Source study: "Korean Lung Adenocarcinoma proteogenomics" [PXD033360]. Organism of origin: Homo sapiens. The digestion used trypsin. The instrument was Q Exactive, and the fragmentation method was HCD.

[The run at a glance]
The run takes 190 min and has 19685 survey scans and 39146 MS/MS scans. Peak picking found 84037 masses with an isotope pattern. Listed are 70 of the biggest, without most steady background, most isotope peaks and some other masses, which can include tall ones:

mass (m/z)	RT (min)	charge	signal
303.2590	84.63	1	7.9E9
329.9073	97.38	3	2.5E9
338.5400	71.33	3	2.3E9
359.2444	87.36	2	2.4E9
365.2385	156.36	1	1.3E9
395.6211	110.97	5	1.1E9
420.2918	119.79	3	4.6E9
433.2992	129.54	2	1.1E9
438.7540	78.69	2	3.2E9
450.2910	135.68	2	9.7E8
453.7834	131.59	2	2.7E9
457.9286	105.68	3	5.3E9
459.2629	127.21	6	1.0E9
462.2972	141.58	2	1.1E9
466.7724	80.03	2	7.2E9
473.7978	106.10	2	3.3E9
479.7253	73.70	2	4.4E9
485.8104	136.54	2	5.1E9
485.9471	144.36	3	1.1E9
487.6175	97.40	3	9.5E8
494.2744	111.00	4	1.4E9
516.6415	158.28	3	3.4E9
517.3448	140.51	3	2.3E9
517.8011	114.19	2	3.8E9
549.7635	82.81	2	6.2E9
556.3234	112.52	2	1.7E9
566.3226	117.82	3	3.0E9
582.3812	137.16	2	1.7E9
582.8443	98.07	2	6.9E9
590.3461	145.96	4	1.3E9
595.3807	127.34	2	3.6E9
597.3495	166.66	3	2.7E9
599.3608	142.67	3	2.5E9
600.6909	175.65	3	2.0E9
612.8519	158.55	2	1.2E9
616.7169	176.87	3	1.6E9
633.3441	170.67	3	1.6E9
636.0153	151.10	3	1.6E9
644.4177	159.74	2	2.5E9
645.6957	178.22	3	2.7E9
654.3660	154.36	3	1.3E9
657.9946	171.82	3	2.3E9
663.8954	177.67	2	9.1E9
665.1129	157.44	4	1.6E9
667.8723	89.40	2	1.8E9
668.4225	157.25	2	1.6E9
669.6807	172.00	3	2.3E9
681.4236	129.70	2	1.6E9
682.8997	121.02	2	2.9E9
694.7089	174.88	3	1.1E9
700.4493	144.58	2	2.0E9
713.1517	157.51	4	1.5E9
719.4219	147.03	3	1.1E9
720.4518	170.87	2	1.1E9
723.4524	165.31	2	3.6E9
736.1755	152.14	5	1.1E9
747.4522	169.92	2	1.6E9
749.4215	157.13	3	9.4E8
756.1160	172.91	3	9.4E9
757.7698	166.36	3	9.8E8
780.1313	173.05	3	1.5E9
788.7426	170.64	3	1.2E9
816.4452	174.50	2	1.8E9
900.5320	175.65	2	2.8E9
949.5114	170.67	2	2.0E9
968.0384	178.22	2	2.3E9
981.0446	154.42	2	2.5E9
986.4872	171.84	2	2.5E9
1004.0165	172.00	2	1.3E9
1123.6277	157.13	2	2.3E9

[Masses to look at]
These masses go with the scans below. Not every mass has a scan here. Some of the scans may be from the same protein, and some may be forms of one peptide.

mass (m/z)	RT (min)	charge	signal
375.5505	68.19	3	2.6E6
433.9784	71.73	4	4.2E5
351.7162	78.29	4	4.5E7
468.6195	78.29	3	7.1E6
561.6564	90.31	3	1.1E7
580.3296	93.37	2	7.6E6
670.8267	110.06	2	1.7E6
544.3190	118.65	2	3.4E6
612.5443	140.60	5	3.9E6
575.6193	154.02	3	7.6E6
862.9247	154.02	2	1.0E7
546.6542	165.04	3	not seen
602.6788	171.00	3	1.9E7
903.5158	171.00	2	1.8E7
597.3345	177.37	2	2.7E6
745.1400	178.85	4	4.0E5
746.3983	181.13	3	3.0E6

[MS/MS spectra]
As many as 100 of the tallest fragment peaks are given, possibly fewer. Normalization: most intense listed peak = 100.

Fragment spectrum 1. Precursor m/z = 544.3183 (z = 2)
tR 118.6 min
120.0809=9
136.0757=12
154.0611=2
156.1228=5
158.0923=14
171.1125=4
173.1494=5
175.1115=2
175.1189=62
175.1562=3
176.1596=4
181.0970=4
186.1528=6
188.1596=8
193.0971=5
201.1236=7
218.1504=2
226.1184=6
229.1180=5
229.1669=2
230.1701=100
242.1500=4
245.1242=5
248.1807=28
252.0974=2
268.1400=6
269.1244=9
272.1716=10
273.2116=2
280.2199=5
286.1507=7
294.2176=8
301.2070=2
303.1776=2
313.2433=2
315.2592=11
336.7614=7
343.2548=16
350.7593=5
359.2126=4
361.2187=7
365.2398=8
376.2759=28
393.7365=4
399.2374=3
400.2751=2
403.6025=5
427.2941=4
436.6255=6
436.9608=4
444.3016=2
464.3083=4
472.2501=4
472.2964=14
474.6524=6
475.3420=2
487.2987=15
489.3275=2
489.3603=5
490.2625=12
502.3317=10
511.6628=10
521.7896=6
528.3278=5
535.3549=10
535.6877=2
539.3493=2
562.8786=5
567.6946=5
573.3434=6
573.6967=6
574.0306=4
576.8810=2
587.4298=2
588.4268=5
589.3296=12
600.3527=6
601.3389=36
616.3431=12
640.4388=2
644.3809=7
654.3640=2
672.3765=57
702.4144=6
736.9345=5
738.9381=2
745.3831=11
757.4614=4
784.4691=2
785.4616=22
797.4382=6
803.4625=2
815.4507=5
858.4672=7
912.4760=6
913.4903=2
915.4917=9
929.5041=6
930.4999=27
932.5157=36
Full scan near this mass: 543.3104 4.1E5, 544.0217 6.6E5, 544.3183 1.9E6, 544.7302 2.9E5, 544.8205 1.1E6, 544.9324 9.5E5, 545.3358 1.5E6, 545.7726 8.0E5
ID: [+229.1629]-LEEALQR, 98%
Source protein: Laminin subunit alpha-5 (LAMA5, O15230) (or a close relative)
Identified fragments: y1-NH3 at 158.0923 | y1 at 175.1189 | cleaved tag at 230.1701 | y2-NH3 at 286.1507 | y2 at 303.1776 | a1 at 315.2592 | b1 at 343.2548 | y3-NH3 at 399.2374 | a2 at 444.3016 | b2 at 472.2964 | y4 at 487.2987 | a3 at 573.3434 | b3 at 601.3389 | y5 at 616.3431 | a4 at 644.3809 | b4-H2O at 654.3640 | b4 at 672.3765 | y6 at 745.3831 | a5 at 757.4614 | b5 at 785.4616

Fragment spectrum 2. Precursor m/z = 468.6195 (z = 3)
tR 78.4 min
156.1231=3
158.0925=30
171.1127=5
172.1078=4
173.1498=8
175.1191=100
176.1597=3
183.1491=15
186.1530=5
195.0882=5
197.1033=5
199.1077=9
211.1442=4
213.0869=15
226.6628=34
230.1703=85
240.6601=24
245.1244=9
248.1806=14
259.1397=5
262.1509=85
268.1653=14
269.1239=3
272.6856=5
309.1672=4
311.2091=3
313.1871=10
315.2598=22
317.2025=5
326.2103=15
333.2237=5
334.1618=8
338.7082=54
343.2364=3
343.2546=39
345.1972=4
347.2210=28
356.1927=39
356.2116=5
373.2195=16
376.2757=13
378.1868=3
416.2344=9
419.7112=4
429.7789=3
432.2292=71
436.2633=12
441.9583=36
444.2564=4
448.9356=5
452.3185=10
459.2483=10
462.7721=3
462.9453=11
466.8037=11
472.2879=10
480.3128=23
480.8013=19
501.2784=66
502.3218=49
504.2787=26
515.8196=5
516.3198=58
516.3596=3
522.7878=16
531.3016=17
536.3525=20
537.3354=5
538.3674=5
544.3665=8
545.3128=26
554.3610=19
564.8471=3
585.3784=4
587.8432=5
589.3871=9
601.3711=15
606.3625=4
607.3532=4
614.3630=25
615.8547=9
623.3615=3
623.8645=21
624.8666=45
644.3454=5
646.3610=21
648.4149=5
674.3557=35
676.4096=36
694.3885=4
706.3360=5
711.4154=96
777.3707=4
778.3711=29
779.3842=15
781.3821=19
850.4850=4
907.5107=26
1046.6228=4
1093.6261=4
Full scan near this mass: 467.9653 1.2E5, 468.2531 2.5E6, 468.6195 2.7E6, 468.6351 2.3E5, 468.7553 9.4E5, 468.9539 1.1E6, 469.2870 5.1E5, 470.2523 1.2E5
ID: [+229.1629]-LHGRPLGAPTR, 99%
Source protein: Laminin subunit alpha-5 (LAMA5, O15230)
Identified fragments: y1-NH3 at 158.0925 | int LG at 171.1127 | y1 at 175.1191 | int PL-CO at 183.1491 | int HG at 195.0882 | int PT at 199.1077 | int PL at 211.1442 | cleaved tag at 230.1703 | b2^2 at 240.6601 | y2-NH3 at 259.1397 | int PLG at 268.1653 | a1 at 315.2598 | b4-NH3^2 at 338.7082 | b1 at 343.2546 | b4^2 at 347.2210 | y3-NH3 at 356.1927 | y7^2 at 356.2116 | y3 at 373.2195 | y4 at 444.2564 | a2 at 452.3185 | y9^2 at 462.7721 | precursor-NH3^3 at 462.9453 | b7-NH3^2 at 472.2879 | b2 at 480.3128 | b7^2 at 480.8013 | y5 at 501.2784 | b8^2 at 516.3198 | y10-NH3^2 at 522.7878 | y10^2 at 531.3016 | b3 at 537.3354 | b9^2 at 564.8471 | b10-H2O^2 at 606.3625 | y6 at 614.3630 | b4-NH3 at 676.4096 | y7-NH3 at 694.3885 | y7 at 711.4154 | y8-NH3 at 850.4850 | y9-NH3 at 907.5107

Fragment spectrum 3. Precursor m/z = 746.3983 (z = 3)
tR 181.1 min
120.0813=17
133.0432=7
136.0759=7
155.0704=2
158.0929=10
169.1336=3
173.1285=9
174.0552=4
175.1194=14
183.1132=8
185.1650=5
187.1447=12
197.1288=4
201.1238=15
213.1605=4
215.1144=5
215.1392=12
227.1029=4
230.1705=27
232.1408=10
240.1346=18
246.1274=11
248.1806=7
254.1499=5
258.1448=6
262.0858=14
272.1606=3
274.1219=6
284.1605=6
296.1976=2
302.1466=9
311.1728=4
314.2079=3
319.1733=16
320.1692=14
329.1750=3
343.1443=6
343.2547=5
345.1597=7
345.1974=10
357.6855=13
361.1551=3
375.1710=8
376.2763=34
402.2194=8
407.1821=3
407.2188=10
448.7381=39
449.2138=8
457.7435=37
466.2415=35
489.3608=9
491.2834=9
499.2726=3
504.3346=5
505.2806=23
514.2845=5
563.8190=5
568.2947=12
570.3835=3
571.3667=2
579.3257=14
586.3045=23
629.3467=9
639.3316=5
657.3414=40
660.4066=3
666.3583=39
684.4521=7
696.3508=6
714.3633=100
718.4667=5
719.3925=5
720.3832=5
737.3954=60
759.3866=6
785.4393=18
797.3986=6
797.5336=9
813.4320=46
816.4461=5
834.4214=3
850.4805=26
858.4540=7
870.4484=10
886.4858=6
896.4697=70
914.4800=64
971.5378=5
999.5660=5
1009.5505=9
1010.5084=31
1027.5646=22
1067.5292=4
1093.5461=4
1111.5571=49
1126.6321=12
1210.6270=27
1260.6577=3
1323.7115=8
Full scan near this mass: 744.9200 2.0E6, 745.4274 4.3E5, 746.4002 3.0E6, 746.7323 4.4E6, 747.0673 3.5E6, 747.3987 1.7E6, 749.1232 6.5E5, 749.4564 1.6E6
ID: [+229.1629]-DGPSAGVTIVTC[+57.0215]LASLFSGR, 99%
Source protein: Lon protease homolog 2, peroxisomal (LONP2, Q86WA8)
Identified fragments: imm(F) at 120.0813 | imm(C(cam)) at 133.0432 | y1-NH3 at 158.0929 | int VT-CO at 173.1285 | y1 at 175.1194 | int VT-H2O at 183.1132 | int IV-CO at 185.1650 | int TI-CO at 187.1447 | int TI-H2O at 197.1288 | int VT at 201.1238 | int IV at 213.1605 | y2-NH3 at 215.1144 | int TI at 215.1392 | cleaved tag at 230.1705 | y2 at 232.1408 | int GVT-H2O at 240.1346 | int C[+57.0215]L-CO at 246.1274 | int LAS-H2O at 254.1499 | int GVT at 258.1448 | int TC[+57.0215] at 262.0858 | int LAS at 272.1606 | int C[+57.0215]L at 274.1219 | int VTI-H2O at 296.1976 | y3-NH3 at 302.1466 | int VTI at 314.2079 | y3 at 319.1733 | int VTC[+57.0215]-H2O at 343.1443 | int C[+57.0215]LA at 345.1597 | b1 at 345.1974 | int VTC[+57.0215] at 361.1551 | int TC[+57.0215]L at 375.1710 | b2 at 402.2194 | y4-NH3 at 449.2138 | y4 at 466.2415 | b3 at 499.2726 | b4-H2O at 568.2947 | y5 at 579.3257 | b4 at 586.3045 | a5 at 629.3467 | b5-H2O at 639.3316 | b5 at 657.3414 | y6 at 666.3583 | b6-H2O at 696.3508 | b6 at 714.3633 | y7 at 737.3954 | a7 at 785.4393 | b7 at 813.4320 | y8 at 850.4805 | a8 at 886.4858 | b8-H2O at 896.4697 | b8 at 914.4800 | a9 at 999.5660 | b9-H2O at 1009.5505 | y9 at 1010.5084 | b9 at 1027.5646 | y10-H2O at 1093.5461 | y10 at 1111.5571 | b10 at 1126.6321 | y11 at 1210.6270 | y12 at 1323.7115

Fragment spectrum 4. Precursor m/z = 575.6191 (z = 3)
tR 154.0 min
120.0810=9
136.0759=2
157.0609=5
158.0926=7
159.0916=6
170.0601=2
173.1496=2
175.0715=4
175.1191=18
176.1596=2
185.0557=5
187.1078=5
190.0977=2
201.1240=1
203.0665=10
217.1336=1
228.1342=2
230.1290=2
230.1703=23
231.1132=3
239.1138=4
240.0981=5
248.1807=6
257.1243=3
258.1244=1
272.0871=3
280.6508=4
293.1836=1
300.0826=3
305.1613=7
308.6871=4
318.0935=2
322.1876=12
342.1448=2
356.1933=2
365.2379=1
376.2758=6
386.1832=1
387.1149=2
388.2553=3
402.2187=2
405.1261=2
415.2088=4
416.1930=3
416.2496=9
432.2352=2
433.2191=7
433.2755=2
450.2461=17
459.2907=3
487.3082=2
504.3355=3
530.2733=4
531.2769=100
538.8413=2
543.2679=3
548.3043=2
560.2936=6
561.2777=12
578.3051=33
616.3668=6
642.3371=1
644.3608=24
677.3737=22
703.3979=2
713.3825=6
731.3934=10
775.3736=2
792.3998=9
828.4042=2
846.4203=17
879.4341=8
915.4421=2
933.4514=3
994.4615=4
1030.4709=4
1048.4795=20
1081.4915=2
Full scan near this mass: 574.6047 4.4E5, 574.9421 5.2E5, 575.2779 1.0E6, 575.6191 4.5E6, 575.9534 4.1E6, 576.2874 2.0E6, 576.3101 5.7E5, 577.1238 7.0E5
ID: [+229.1629]-WDISDSDVQQFR, 99%
Source protein: Collagen alpha-1(XIV) chain (COL14A1, Q05707)
Identified fragments: imm(F) at 120.0810 | y1-NH3 at 158.0926 | imm(W) at 159.0916 | int SD-CO at 175.0715 | y1 at 175.1191 | int SD-H2O at 185.0557 | int IS at 201.1240 | int SD at 203.0665 | int VQ at 228.1342 | cleaved tag at 230.1703 | int QQ at 257.1243 | int DSD-H2O at 300.0826 | y2-NH3 at 305.1613 | int DSD at 318.0935 | y2 at 322.1876 | int VQQ at 356.1933 | a1 at 388.2553 | int SDSD at 405.1261 | b1 at 416.2496 | y3-H2O at 432.2352 | y3-NH3 at 433.2191 | y3 at 450.2461 | b2 at 531.2769 | y4-H2O at 560.2936 | y4-NH3 at 561.2777 | y4 at 578.3051 | a3 at 616.3668 | b3 at 644.3608 | y5 at 677.3737 | a4 at 703.3979 | b4-H2O at 713.3825 | b4 at 731.3934 | y6-NH3 at 775.3736 | y6 at 792.3998 | b5-H2O at 828.4042 | b5 at 846.4203 | y7 at 879.4341 | b6-H2O at 915.4421 | b6 at 933.4514 | y8 at 994.4615 | b7-H2O at 1030.4709 | b7 at 1048.4795 | y9 at 1081.4915

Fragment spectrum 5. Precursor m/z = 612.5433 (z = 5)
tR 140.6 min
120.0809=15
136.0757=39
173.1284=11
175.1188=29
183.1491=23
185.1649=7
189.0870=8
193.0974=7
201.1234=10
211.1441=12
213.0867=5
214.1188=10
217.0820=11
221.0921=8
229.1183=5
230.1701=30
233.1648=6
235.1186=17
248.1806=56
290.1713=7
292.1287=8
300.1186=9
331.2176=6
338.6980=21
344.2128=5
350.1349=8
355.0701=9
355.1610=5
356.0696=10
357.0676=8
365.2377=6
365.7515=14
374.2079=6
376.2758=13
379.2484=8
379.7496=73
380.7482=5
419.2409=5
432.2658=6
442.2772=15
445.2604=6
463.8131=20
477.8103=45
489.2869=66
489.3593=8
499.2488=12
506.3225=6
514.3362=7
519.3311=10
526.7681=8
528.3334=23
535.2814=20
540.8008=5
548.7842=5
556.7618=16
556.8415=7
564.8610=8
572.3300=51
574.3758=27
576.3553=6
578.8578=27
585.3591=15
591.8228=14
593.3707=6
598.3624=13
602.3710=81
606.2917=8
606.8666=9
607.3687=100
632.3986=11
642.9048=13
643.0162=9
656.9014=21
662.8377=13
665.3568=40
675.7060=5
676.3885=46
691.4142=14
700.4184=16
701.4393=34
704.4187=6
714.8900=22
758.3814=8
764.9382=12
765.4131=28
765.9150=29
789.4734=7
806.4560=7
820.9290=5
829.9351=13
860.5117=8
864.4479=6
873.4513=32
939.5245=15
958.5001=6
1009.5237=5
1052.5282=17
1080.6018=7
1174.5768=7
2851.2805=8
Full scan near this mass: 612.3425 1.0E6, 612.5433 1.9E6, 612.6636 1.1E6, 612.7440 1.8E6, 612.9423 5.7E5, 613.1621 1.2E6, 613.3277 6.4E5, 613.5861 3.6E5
ID: [+229.1629]-NGK[+229.1629]PVTTGVSETVFLPREDHLFR isolated at M+1, 99%
Source protein: HLA class II histocompatibility antigen, DR alpha chain (HLA-DRA, P01903)
Identified fragments: imm(F) at 120.0809 | int VT-CO at 173.1284 | y1 at 175.1188 | int LP-CO at 183.1491 | int SE-CO at 189.0870 | int VT at 201.1234 | int LP at 211.1441 | int SE at 217.0820 | cleaved tag at 230.1701 | b1 at 344.2128 | b3^2 at 379.7496 | b5^2 at 477.8103 | b6-H2O^2 at 519.3311 | y8-NH3^2 at 526.7681 | b6^2 at 528.3334 | y8^2 at 535.2814 | y4 at 572.3300 | b7^2 at 578.8578 | y9^2 at 591.8228 | b8-H2O^2 at 598.3624 | b8^2 at 607.3687 | b9^2 at 656.9014 | y10^2 at 665.3568 | b10-H2O^2 at 691.4142 | b10^2 at 700.4184 | y11^2 at 714.8900 | b11^2 at 764.9382 | y12^2 at 765.4131 | y12^2 iso1 at 765.9150 | b12-H2O^2 at 806.4560 | y13-H2O^2 at 820.9290 | y13^2 at 829.9351 | y14-H2O^2 at 864.4479 | y14^2 at 873.4513

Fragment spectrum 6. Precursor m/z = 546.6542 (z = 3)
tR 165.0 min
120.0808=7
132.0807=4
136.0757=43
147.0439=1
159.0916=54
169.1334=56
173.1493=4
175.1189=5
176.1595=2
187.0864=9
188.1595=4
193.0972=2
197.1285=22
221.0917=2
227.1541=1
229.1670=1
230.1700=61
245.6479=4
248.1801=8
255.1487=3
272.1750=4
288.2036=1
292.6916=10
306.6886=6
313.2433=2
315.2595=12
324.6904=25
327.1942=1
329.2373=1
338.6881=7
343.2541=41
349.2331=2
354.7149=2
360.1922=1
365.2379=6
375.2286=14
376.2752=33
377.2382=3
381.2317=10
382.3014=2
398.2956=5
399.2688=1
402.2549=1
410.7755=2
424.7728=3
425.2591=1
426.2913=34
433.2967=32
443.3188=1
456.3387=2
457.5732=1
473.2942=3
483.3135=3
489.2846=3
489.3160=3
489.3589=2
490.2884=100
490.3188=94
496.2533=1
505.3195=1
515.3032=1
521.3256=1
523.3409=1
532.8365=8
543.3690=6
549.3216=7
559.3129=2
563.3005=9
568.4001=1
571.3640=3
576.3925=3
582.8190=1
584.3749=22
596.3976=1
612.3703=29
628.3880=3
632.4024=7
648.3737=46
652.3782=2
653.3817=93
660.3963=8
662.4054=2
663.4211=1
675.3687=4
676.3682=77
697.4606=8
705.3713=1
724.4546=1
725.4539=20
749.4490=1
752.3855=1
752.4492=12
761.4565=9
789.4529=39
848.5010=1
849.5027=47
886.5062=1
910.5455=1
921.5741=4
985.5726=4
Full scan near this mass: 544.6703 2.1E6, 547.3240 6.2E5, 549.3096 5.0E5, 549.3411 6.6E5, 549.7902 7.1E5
ID: [+229.1629]-LM[+15.9949]WIPVYGGK[+229.1629], 99%
Source protein: Collagen alpha-1(XIV) chain (COL14A1, Q05707)
Identified fragments: imm(Y) at 136.0757 | imm(W) at 159.0916 | int PV-CO at 169.1334 | int YG-CO at 193.0972 | int PV at 197.1285 | int YG at 221.0917 | cleaved tag at 230.1700 | a1 at 315.2595 | y4^2 at 327.1942 | b1 at 343.2541 | int PVY at 360.1922 | y1 at 376.2752 | y6^2 at 425.2591 | b2-CH4SO at 426.2913 | y2 at 433.2967 | y3-NH3 at 473.2942 | b2 at 490.2884 | y3 at 490.3188 | b3-CH4SO at 612.3703 | a3 at 648.3737 | y4 at 653.3817 | b3 at 676.3682 | b4-CH4SO at 725.4539 | y5 at 752.4492 | a4 at 761.4565 | b4 at 789.4529 | y6 at 849.5027 | b5 at 886.5062 | b6-CH4SO at 921.5741 | b6 at 985.5726

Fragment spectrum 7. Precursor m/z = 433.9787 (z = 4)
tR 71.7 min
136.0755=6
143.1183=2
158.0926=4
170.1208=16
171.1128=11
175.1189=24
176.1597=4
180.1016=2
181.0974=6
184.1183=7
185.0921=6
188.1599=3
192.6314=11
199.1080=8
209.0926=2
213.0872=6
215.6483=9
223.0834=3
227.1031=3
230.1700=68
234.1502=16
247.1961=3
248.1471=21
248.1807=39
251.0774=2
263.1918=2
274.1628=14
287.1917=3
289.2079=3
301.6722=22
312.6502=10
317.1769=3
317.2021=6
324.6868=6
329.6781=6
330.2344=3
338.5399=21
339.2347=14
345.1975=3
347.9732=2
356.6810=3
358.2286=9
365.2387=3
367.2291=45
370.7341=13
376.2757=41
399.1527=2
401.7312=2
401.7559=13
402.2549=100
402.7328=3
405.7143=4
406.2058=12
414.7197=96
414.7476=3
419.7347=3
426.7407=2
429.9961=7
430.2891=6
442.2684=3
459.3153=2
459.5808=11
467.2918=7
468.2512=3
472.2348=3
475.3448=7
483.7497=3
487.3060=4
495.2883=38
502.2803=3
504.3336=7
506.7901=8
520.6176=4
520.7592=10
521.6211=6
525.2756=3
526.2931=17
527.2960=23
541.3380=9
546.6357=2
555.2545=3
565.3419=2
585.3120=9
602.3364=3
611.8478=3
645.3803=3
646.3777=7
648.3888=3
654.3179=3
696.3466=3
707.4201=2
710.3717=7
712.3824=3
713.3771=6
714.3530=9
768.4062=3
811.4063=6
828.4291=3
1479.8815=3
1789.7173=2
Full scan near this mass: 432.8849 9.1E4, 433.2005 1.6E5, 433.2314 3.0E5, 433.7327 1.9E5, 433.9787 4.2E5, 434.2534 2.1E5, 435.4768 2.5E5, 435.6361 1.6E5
ID: [+229.1629]-HQPTPDPEGDRVR, 99%
Source protein: Phosphatidylinositol 4,5-bisphosphate 3-kinase catalytic subunit gamma isoform (PIK3CG, P48736)
Identified fragments: y1-NH3 at 158.0926 | y1 at 175.1189 | b1^2 at 184.1183 | y3^2 at 215.6483 | cleaved tag at 230.1700 | b2^2 at 248.1471 | y5^2 at 301.6722 | a1 at 339.2347 | b1 at 367.2291 | int DPEG at 399.1527 | y7-H2O^2 at 405.7143 | y7-NH3^2 at 406.2058 | y7^2 at 414.7197 | y3 at 430.2891 | a2 at 467.2918 | y8^2 at 472.2348 | b2 at 495.2883 | y9^2 at 520.7592 | int PEGDR at 555.2545 | y5-NH3 at 585.3120 | y5 at 602.3364 | int PEGDRV at 654.3179 | y6-NH3 at 714.3530 | y7-NH3 at 811.4063 | y7 at 828.4291

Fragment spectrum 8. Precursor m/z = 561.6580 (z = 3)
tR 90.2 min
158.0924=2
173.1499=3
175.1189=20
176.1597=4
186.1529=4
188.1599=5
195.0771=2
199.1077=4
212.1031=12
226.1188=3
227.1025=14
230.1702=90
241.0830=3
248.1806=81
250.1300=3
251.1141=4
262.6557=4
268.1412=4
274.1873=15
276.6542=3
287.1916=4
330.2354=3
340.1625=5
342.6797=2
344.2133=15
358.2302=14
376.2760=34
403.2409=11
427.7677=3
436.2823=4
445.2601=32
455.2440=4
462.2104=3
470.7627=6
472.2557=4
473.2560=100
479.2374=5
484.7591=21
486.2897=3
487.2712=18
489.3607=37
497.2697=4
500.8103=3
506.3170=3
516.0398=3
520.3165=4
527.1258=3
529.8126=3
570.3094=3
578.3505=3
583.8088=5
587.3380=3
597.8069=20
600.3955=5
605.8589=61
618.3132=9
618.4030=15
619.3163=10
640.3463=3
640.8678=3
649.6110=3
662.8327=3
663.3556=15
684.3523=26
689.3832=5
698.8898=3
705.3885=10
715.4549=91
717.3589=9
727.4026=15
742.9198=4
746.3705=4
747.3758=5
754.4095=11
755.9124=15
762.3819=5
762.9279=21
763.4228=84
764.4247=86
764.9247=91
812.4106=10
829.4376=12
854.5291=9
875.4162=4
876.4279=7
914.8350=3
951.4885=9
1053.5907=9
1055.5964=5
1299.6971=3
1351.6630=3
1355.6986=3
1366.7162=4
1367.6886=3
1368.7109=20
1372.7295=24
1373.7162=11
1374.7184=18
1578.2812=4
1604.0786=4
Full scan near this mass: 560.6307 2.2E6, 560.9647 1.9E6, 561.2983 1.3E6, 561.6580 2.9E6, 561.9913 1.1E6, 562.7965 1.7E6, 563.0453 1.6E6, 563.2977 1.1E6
ID: [+229.1629]-GGEPNQRPELK[+229.1629], 99%
Source protein: Dystroglycan 1 (DAG1, Q14118)
Identified fragments: cleaved tag at 230.1702 | b1 at 287.1916 | int PNQ at 340.1625 | b2 at 344.2133 | y4^2 at 358.2302 | y1 at 376.2760 | y5-NH3^2 at 427.7677 | y5^2 at 436.2823 | a3 at 445.2601 | b3-H2O at 455.2440 | b3 at 473.2560 | b7^2 at 484.7591 | y2 at 489.3607 | b4 at 570.3094 | b9^2 at 597.8069 | y3-H2O at 600.3955 | y8^2 at 605.8589 | y3 at 618.4030 | b5 at 684.3523 | y10^2 at 698.8898 | y4 at 715.4549 | b6 at 812.4106 | y5-NH3 at 854.5291 | b7-NH3 at 951.4885

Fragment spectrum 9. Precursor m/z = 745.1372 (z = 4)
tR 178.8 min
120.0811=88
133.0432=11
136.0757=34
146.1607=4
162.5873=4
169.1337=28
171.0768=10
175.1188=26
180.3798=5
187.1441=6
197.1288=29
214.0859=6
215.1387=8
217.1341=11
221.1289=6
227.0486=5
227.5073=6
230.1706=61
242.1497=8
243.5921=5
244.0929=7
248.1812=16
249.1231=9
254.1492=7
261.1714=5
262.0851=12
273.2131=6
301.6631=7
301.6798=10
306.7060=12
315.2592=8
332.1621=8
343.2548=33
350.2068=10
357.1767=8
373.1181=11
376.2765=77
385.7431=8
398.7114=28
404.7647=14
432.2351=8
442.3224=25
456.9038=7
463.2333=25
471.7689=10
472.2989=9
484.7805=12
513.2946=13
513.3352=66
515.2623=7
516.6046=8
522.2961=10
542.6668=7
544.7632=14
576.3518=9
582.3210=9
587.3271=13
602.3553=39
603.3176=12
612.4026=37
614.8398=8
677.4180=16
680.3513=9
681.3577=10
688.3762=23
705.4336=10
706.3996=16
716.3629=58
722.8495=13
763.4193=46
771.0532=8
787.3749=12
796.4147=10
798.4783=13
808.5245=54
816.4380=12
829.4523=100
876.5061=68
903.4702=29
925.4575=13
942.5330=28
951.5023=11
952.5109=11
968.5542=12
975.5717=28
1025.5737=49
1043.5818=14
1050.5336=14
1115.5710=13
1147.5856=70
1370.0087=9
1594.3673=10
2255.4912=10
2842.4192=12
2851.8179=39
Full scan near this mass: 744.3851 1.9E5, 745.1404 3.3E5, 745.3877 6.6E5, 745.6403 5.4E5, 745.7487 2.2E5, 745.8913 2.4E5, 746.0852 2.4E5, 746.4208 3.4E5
ID: [+229.1629]-IEDELITFVC[+57.0215]ETASATC[+57.0215]PVVHK[+229.1629], 99%
Source protein: Collagen alpha-1(XIV) chain (COL14A1, Q05707)
Identified fragments: imm(F) at 120.0811 | imm(C(cam)) at 133.0432 | cleaved tag at 230.1706 | y3^2 at 306.7060 | a1 at 315.2592 | b1 at 343.2548 | y1 at 376.2765 | y5^2 at 404.7647 | b2 at 472.2989 | y6^2 at 484.7805 | y2 at 513.3352 | b3 at 587.3271 | y3 at 612.4026 | a4 at 688.3762 | b4 at 716.3629 | y5 at 808.5245 | b5 at 829.4523 | b6 at 942.5330 | y6 at 968.5542 | b7-H2O at 1025.5737 | b7 at 1043.5818

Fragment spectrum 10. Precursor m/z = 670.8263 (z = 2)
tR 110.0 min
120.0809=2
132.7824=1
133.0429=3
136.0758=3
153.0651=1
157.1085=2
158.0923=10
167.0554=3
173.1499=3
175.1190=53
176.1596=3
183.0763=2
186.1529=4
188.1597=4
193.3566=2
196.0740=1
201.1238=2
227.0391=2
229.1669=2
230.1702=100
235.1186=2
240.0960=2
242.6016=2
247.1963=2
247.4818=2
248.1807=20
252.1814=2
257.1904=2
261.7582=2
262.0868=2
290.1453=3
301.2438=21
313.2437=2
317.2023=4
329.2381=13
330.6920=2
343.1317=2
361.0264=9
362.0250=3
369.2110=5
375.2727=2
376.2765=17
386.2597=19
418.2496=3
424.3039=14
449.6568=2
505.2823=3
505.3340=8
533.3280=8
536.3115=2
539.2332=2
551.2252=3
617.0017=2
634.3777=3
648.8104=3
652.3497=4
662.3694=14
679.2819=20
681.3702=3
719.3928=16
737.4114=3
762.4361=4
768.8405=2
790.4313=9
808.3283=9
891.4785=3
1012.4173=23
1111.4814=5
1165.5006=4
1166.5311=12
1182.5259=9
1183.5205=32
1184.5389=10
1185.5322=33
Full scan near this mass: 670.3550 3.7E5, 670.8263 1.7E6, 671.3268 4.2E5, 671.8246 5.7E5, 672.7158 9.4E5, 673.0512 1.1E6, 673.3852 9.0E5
ID: [+229.1629]-VGFEGATC[+57.0215]DR, 99%
Source protein: Laminin subunit alpha-5 (LAMA5, O15230)
Identified fragments: imm(F) at 120.0809 | imm(C(cam)) at 133.0429 | y1-H2O at 157.1085 | y1-NH3 at 158.0923 | y1 at 175.1190 | cleaved tag at 230.1702 | int TC[+57.0215] at 262.0868 | y2 at 290.1453 | a1 at 301.2438 | b1 at 329.2381 | b2 at 386.2597 | a3 at 505.3340 | b3 at 533.3280 | y4 at 551.2252 | a4 at 634.3777 | b4 at 662.3694 | y6 at 679.2819 | b5 at 719.3928 | a6 at 762.4361 | b6 at 790.4313 | y7 at 808.3283 | b7 at 891.4785 | y9 at 1012.4173 | b9 at 1166.5311

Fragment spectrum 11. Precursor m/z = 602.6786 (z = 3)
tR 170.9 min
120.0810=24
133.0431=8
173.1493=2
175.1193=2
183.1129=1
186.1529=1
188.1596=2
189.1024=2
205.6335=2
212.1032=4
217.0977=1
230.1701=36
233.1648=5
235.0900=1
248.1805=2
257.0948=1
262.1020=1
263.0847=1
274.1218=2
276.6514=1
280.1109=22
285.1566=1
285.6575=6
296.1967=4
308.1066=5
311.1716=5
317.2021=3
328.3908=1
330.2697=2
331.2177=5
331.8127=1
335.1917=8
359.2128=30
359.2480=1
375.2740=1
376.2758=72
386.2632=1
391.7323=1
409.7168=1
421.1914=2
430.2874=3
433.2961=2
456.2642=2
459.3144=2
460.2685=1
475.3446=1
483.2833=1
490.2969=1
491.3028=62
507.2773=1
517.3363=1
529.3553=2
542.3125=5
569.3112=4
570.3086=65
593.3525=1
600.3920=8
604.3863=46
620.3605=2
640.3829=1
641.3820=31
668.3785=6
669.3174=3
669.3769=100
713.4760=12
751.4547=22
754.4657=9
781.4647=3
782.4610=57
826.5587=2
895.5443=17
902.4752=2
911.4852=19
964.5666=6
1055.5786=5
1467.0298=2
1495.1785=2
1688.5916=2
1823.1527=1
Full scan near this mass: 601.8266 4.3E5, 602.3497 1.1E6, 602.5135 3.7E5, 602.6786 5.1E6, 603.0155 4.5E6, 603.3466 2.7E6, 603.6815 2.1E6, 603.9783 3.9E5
ID: [+229.1629]-EPNVLIC[+57.0215]FIDK[+229.1629], 99%
Source protein: HLA class II histocompatibility antigen, DR alpha chain (HLA-DRA, P01903)
Identified fragments: imm(F) at 120.0810 | imm(C(cam)) at 133.0431 | int PN at 212.1032 | cleaved tag at 230.1701 | int IC[+57.0215] at 274.1218 | int C[+57.0215]F-CO at 280.1109 | int C[+57.0215]F at 308.1066 | int PNV at 311.1716 | a1 at 331.2177 | b1 at 359.2128 | y1-NH3 at 359.2480 | y1 at 376.2758 | int IC[+57.0215]F at 421.1914 | b2 at 456.2642 | y2 at 491.3028 | a3 at 542.3125 | b3 at 570.3086 | y3 at 604.3863 | a4 at 641.3820 | b4 at 669.3769 | y4 at 751.4547 | a5 at 754.4657 | b5 at 782.4610 | b6 at 895.5443 | y5 at 911.4852 | b7 at 1055.5786

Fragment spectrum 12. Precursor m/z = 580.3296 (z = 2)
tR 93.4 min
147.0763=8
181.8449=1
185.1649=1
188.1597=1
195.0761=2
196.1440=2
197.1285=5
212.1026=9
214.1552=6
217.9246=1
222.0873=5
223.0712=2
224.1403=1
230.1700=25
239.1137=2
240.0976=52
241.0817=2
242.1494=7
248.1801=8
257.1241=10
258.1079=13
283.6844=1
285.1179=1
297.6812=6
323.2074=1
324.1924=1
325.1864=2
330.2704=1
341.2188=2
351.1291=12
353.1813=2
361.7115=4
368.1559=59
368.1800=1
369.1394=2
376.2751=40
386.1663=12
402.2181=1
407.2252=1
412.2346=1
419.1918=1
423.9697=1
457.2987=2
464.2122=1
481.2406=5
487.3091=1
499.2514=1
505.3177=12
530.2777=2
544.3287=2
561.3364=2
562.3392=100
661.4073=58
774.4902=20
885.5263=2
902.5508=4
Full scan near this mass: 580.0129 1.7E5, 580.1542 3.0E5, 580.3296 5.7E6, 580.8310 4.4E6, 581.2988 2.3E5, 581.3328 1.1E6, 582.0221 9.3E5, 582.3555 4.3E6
ID: EQQLVGEK[+229.1629], 99%
Source protein: Dystroglycan 1 (DAG1, Q14118)
Identified fragments: int QL-CO at 214.1552 | cleaved tag at 230.1700 | b2-H2O at 240.0976 | b2-NH3 at 241.0817 | int QL at 242.1494 | int QQ at 257.1241 | b2 at 258.1079 | int QLV at 341.2188 | b3-H2O at 368.1559 | b3-NH3 at 369.1394 | y1 at 376.2751 | b3 at 386.1663 | b4-H2O at 481.2406 | y2-H2O at 487.3091 | b4 at 499.2514 | y2 at 505.3177 | y3-H2O at 544.3287 | y3 at 562.3392 | y4 at 661.4073 | y5 at 774.4902 | y6-NH3 at 885.5263 | y6 at 902.5508

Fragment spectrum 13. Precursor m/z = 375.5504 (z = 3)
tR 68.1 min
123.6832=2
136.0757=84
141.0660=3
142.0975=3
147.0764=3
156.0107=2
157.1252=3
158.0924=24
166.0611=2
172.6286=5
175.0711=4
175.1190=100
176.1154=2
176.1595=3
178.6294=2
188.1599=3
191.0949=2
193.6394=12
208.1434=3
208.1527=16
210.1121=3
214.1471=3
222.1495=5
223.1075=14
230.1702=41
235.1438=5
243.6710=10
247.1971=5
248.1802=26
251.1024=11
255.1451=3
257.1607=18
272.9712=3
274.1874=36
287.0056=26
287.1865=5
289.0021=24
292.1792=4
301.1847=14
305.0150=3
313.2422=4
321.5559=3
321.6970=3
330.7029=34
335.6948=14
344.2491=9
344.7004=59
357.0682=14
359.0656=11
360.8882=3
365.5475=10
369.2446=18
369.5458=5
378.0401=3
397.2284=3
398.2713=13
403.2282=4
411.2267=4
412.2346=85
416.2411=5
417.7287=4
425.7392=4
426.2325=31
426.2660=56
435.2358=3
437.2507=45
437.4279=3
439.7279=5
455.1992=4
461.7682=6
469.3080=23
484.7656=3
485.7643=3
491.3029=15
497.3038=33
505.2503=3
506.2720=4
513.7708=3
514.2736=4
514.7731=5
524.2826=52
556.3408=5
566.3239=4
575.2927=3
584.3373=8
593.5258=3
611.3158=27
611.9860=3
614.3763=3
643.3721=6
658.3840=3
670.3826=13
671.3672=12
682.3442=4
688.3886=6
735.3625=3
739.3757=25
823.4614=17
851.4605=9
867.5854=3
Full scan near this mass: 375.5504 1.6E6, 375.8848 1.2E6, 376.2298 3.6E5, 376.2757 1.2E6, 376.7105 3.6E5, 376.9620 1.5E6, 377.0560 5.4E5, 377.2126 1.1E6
ID: [+229.1629]-RGASSYVR, 99%
Source protein: Ubiquitin thioesterase OTU1 (YOD1, Q5VVQ6)
Identified fragments: imm(Y) at 136.0757 | int SS-CO at 147.0764 | y1-NH3 at 158.0924 | int SS at 175.0711 | y1 at 175.1190 | b1^2 at 193.6394 | b2^2 at 222.1495 | int SY-CO at 223.1075 | cleaved tag at 230.1702 | int SY at 251.1024 | y2-NH3 at 257.1607 | y2 at 274.1874 | b4-H2O^2 at 292.1792 | b4^2 at 301.1847 | b5-H2O^2 at 335.6948 | b5^2 at 344.7004 | precursor-H2O^3 at 369.5458 | b6^2 at 426.2325 | b2-NH3 at 426.2660 | y3 at 437.2507 | b3-NH3 at 497.3038 | y4-H2O at 506.2720 | y4 at 524.2826 | b4-NH3 at 584.3373 | y5 at 611.3158 | b5-H2O at 670.3826 | b5-NH3 at 671.3672 | b5 at 688.3886 | y7 at 739.3757 | a6 at 823.4614 | b6 at 851.4605

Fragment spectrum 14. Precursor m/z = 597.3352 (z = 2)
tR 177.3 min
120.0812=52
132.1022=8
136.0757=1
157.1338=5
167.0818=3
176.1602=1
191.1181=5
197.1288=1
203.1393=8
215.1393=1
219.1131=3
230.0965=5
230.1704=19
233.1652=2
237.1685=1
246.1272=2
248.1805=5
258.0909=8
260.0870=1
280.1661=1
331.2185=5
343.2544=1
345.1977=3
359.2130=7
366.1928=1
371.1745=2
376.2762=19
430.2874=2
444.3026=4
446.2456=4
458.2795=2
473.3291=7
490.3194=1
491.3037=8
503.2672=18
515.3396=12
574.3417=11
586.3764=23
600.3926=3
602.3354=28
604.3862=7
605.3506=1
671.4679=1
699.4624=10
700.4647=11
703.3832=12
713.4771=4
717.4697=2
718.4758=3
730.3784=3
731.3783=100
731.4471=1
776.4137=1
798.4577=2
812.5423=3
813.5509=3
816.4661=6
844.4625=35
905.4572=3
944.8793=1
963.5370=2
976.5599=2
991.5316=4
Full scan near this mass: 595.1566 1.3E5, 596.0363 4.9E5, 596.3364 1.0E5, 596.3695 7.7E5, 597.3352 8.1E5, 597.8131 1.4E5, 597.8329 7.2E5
ID: [+229.1629]-ESGVELFAI, 99%
Source protein: Collagen alpha-1(XIV) chain (COL14A1, Q05707)
Identified fragments: imm(F) at 120.0812 | y1 at 132.1022 | int FA-CO at 191.1181 | y2 at 203.1393 | int FA at 219.1131 | cleaved tag at 230.1704 | a1 at 331.2185 | b1 at 359.2130 | b2 at 446.2456 | b3 at 503.2672 | a4 at 574.3417 | b4 at 602.3354 | a5 at 703.3832 | b5 at 731.3783 | a6 at 816.4661 | b6 at 844.4625 | a7 at 963.5370 | b7 at 991.5316

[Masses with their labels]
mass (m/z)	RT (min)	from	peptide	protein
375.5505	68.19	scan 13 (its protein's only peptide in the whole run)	[+229.1629]-RGASSYVR	YOD1 (rests on one peptide)
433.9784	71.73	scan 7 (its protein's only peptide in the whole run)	[+229.1629]-HQPTPDPEGDRVR	PIK3CG (rests on one peptide)
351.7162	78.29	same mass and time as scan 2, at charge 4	[+229.1629]-LHGRPLGAPTR	LAMA5
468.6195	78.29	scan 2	[+229.1629]-LHGRPLGAPTR	LAMA5
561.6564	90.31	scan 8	[+229.1629]-GGEPNQRPELK[+229.1629]	DAG1
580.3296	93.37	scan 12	EQQLVGEK[+229.1629]	DAG1
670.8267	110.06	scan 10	[+229.1629]-VGFEGATC[+57.0215]DR	LAMA5
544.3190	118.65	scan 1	[+229.1629]-LEEALQR	LAMA5 (or a close relative)
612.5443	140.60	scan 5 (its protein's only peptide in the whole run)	[+229.1629]-NGK[+229.1629]PVTTGVSETVFLPREDHLFR isolated at M+1	HLA-DRA (rests on one peptide)
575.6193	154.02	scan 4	[+229.1629]-WDISDSDVQQFR	COL14A1
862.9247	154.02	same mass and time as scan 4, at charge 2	[+229.1629]-WDISDSDVQQFR	COL14A1
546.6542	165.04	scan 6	[+229.1629]-LM[+15.9949]WIPVYGGK[+229.1629]	COL14A1
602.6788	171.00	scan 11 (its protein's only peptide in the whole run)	[+229.1629]-EPNVLIC[+57.0215]FIDK[+229.1629]	HLA-DRA (rests on one peptide)
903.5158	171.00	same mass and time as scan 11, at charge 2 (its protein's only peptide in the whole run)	[+229.1629]-EPNVLIC[+57.0215]FIDK[+229.1629]	HLA-DRA (rests on one peptide)
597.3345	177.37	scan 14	[+229.1629]-ESGVELFAI	COL14A1
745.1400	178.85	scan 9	[+229.1629]-IEDELITFVC[+57.0215]ETASATC[+57.0215]PVVHK[+229.1629]	COL14A1
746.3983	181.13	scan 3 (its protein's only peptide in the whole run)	[+229.1629]-DGPSAGVTIVTC[+57.0215]LASLFSGR	LONP2 (rests on one peptide)

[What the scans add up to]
- Scans 1, 2 and 10: 3 peptides of Laminin subunit alpha-5 (LAMA5, O15230). These scans cover residues 564-573, 2409-2415 and 3496-3506 of its 3695 residues. 1 of the peptides could also come from a close relative.
- Scans 4, 6, 9 and 14: 4 peptides of Collagen alpha-1(XIV) chain (COL14A1, Q05707). These scans cover residues 284-292, 656-665, 755-766 and 1201-1222 of its 1796 residues.
- Scans 5 and 11: 2 peptides of HLA class II histocompatibility antigen, DR alpha chain (HLA-DRA, P01903). These scans cover residues 126-136 and 149-171 of its 254 residues.
- Scans 8 and 12: 2 peptides of Dystroglycan 1 (DAG1, Q14118). These scans cover residues 490-500 and 542-549 of its 895 residues.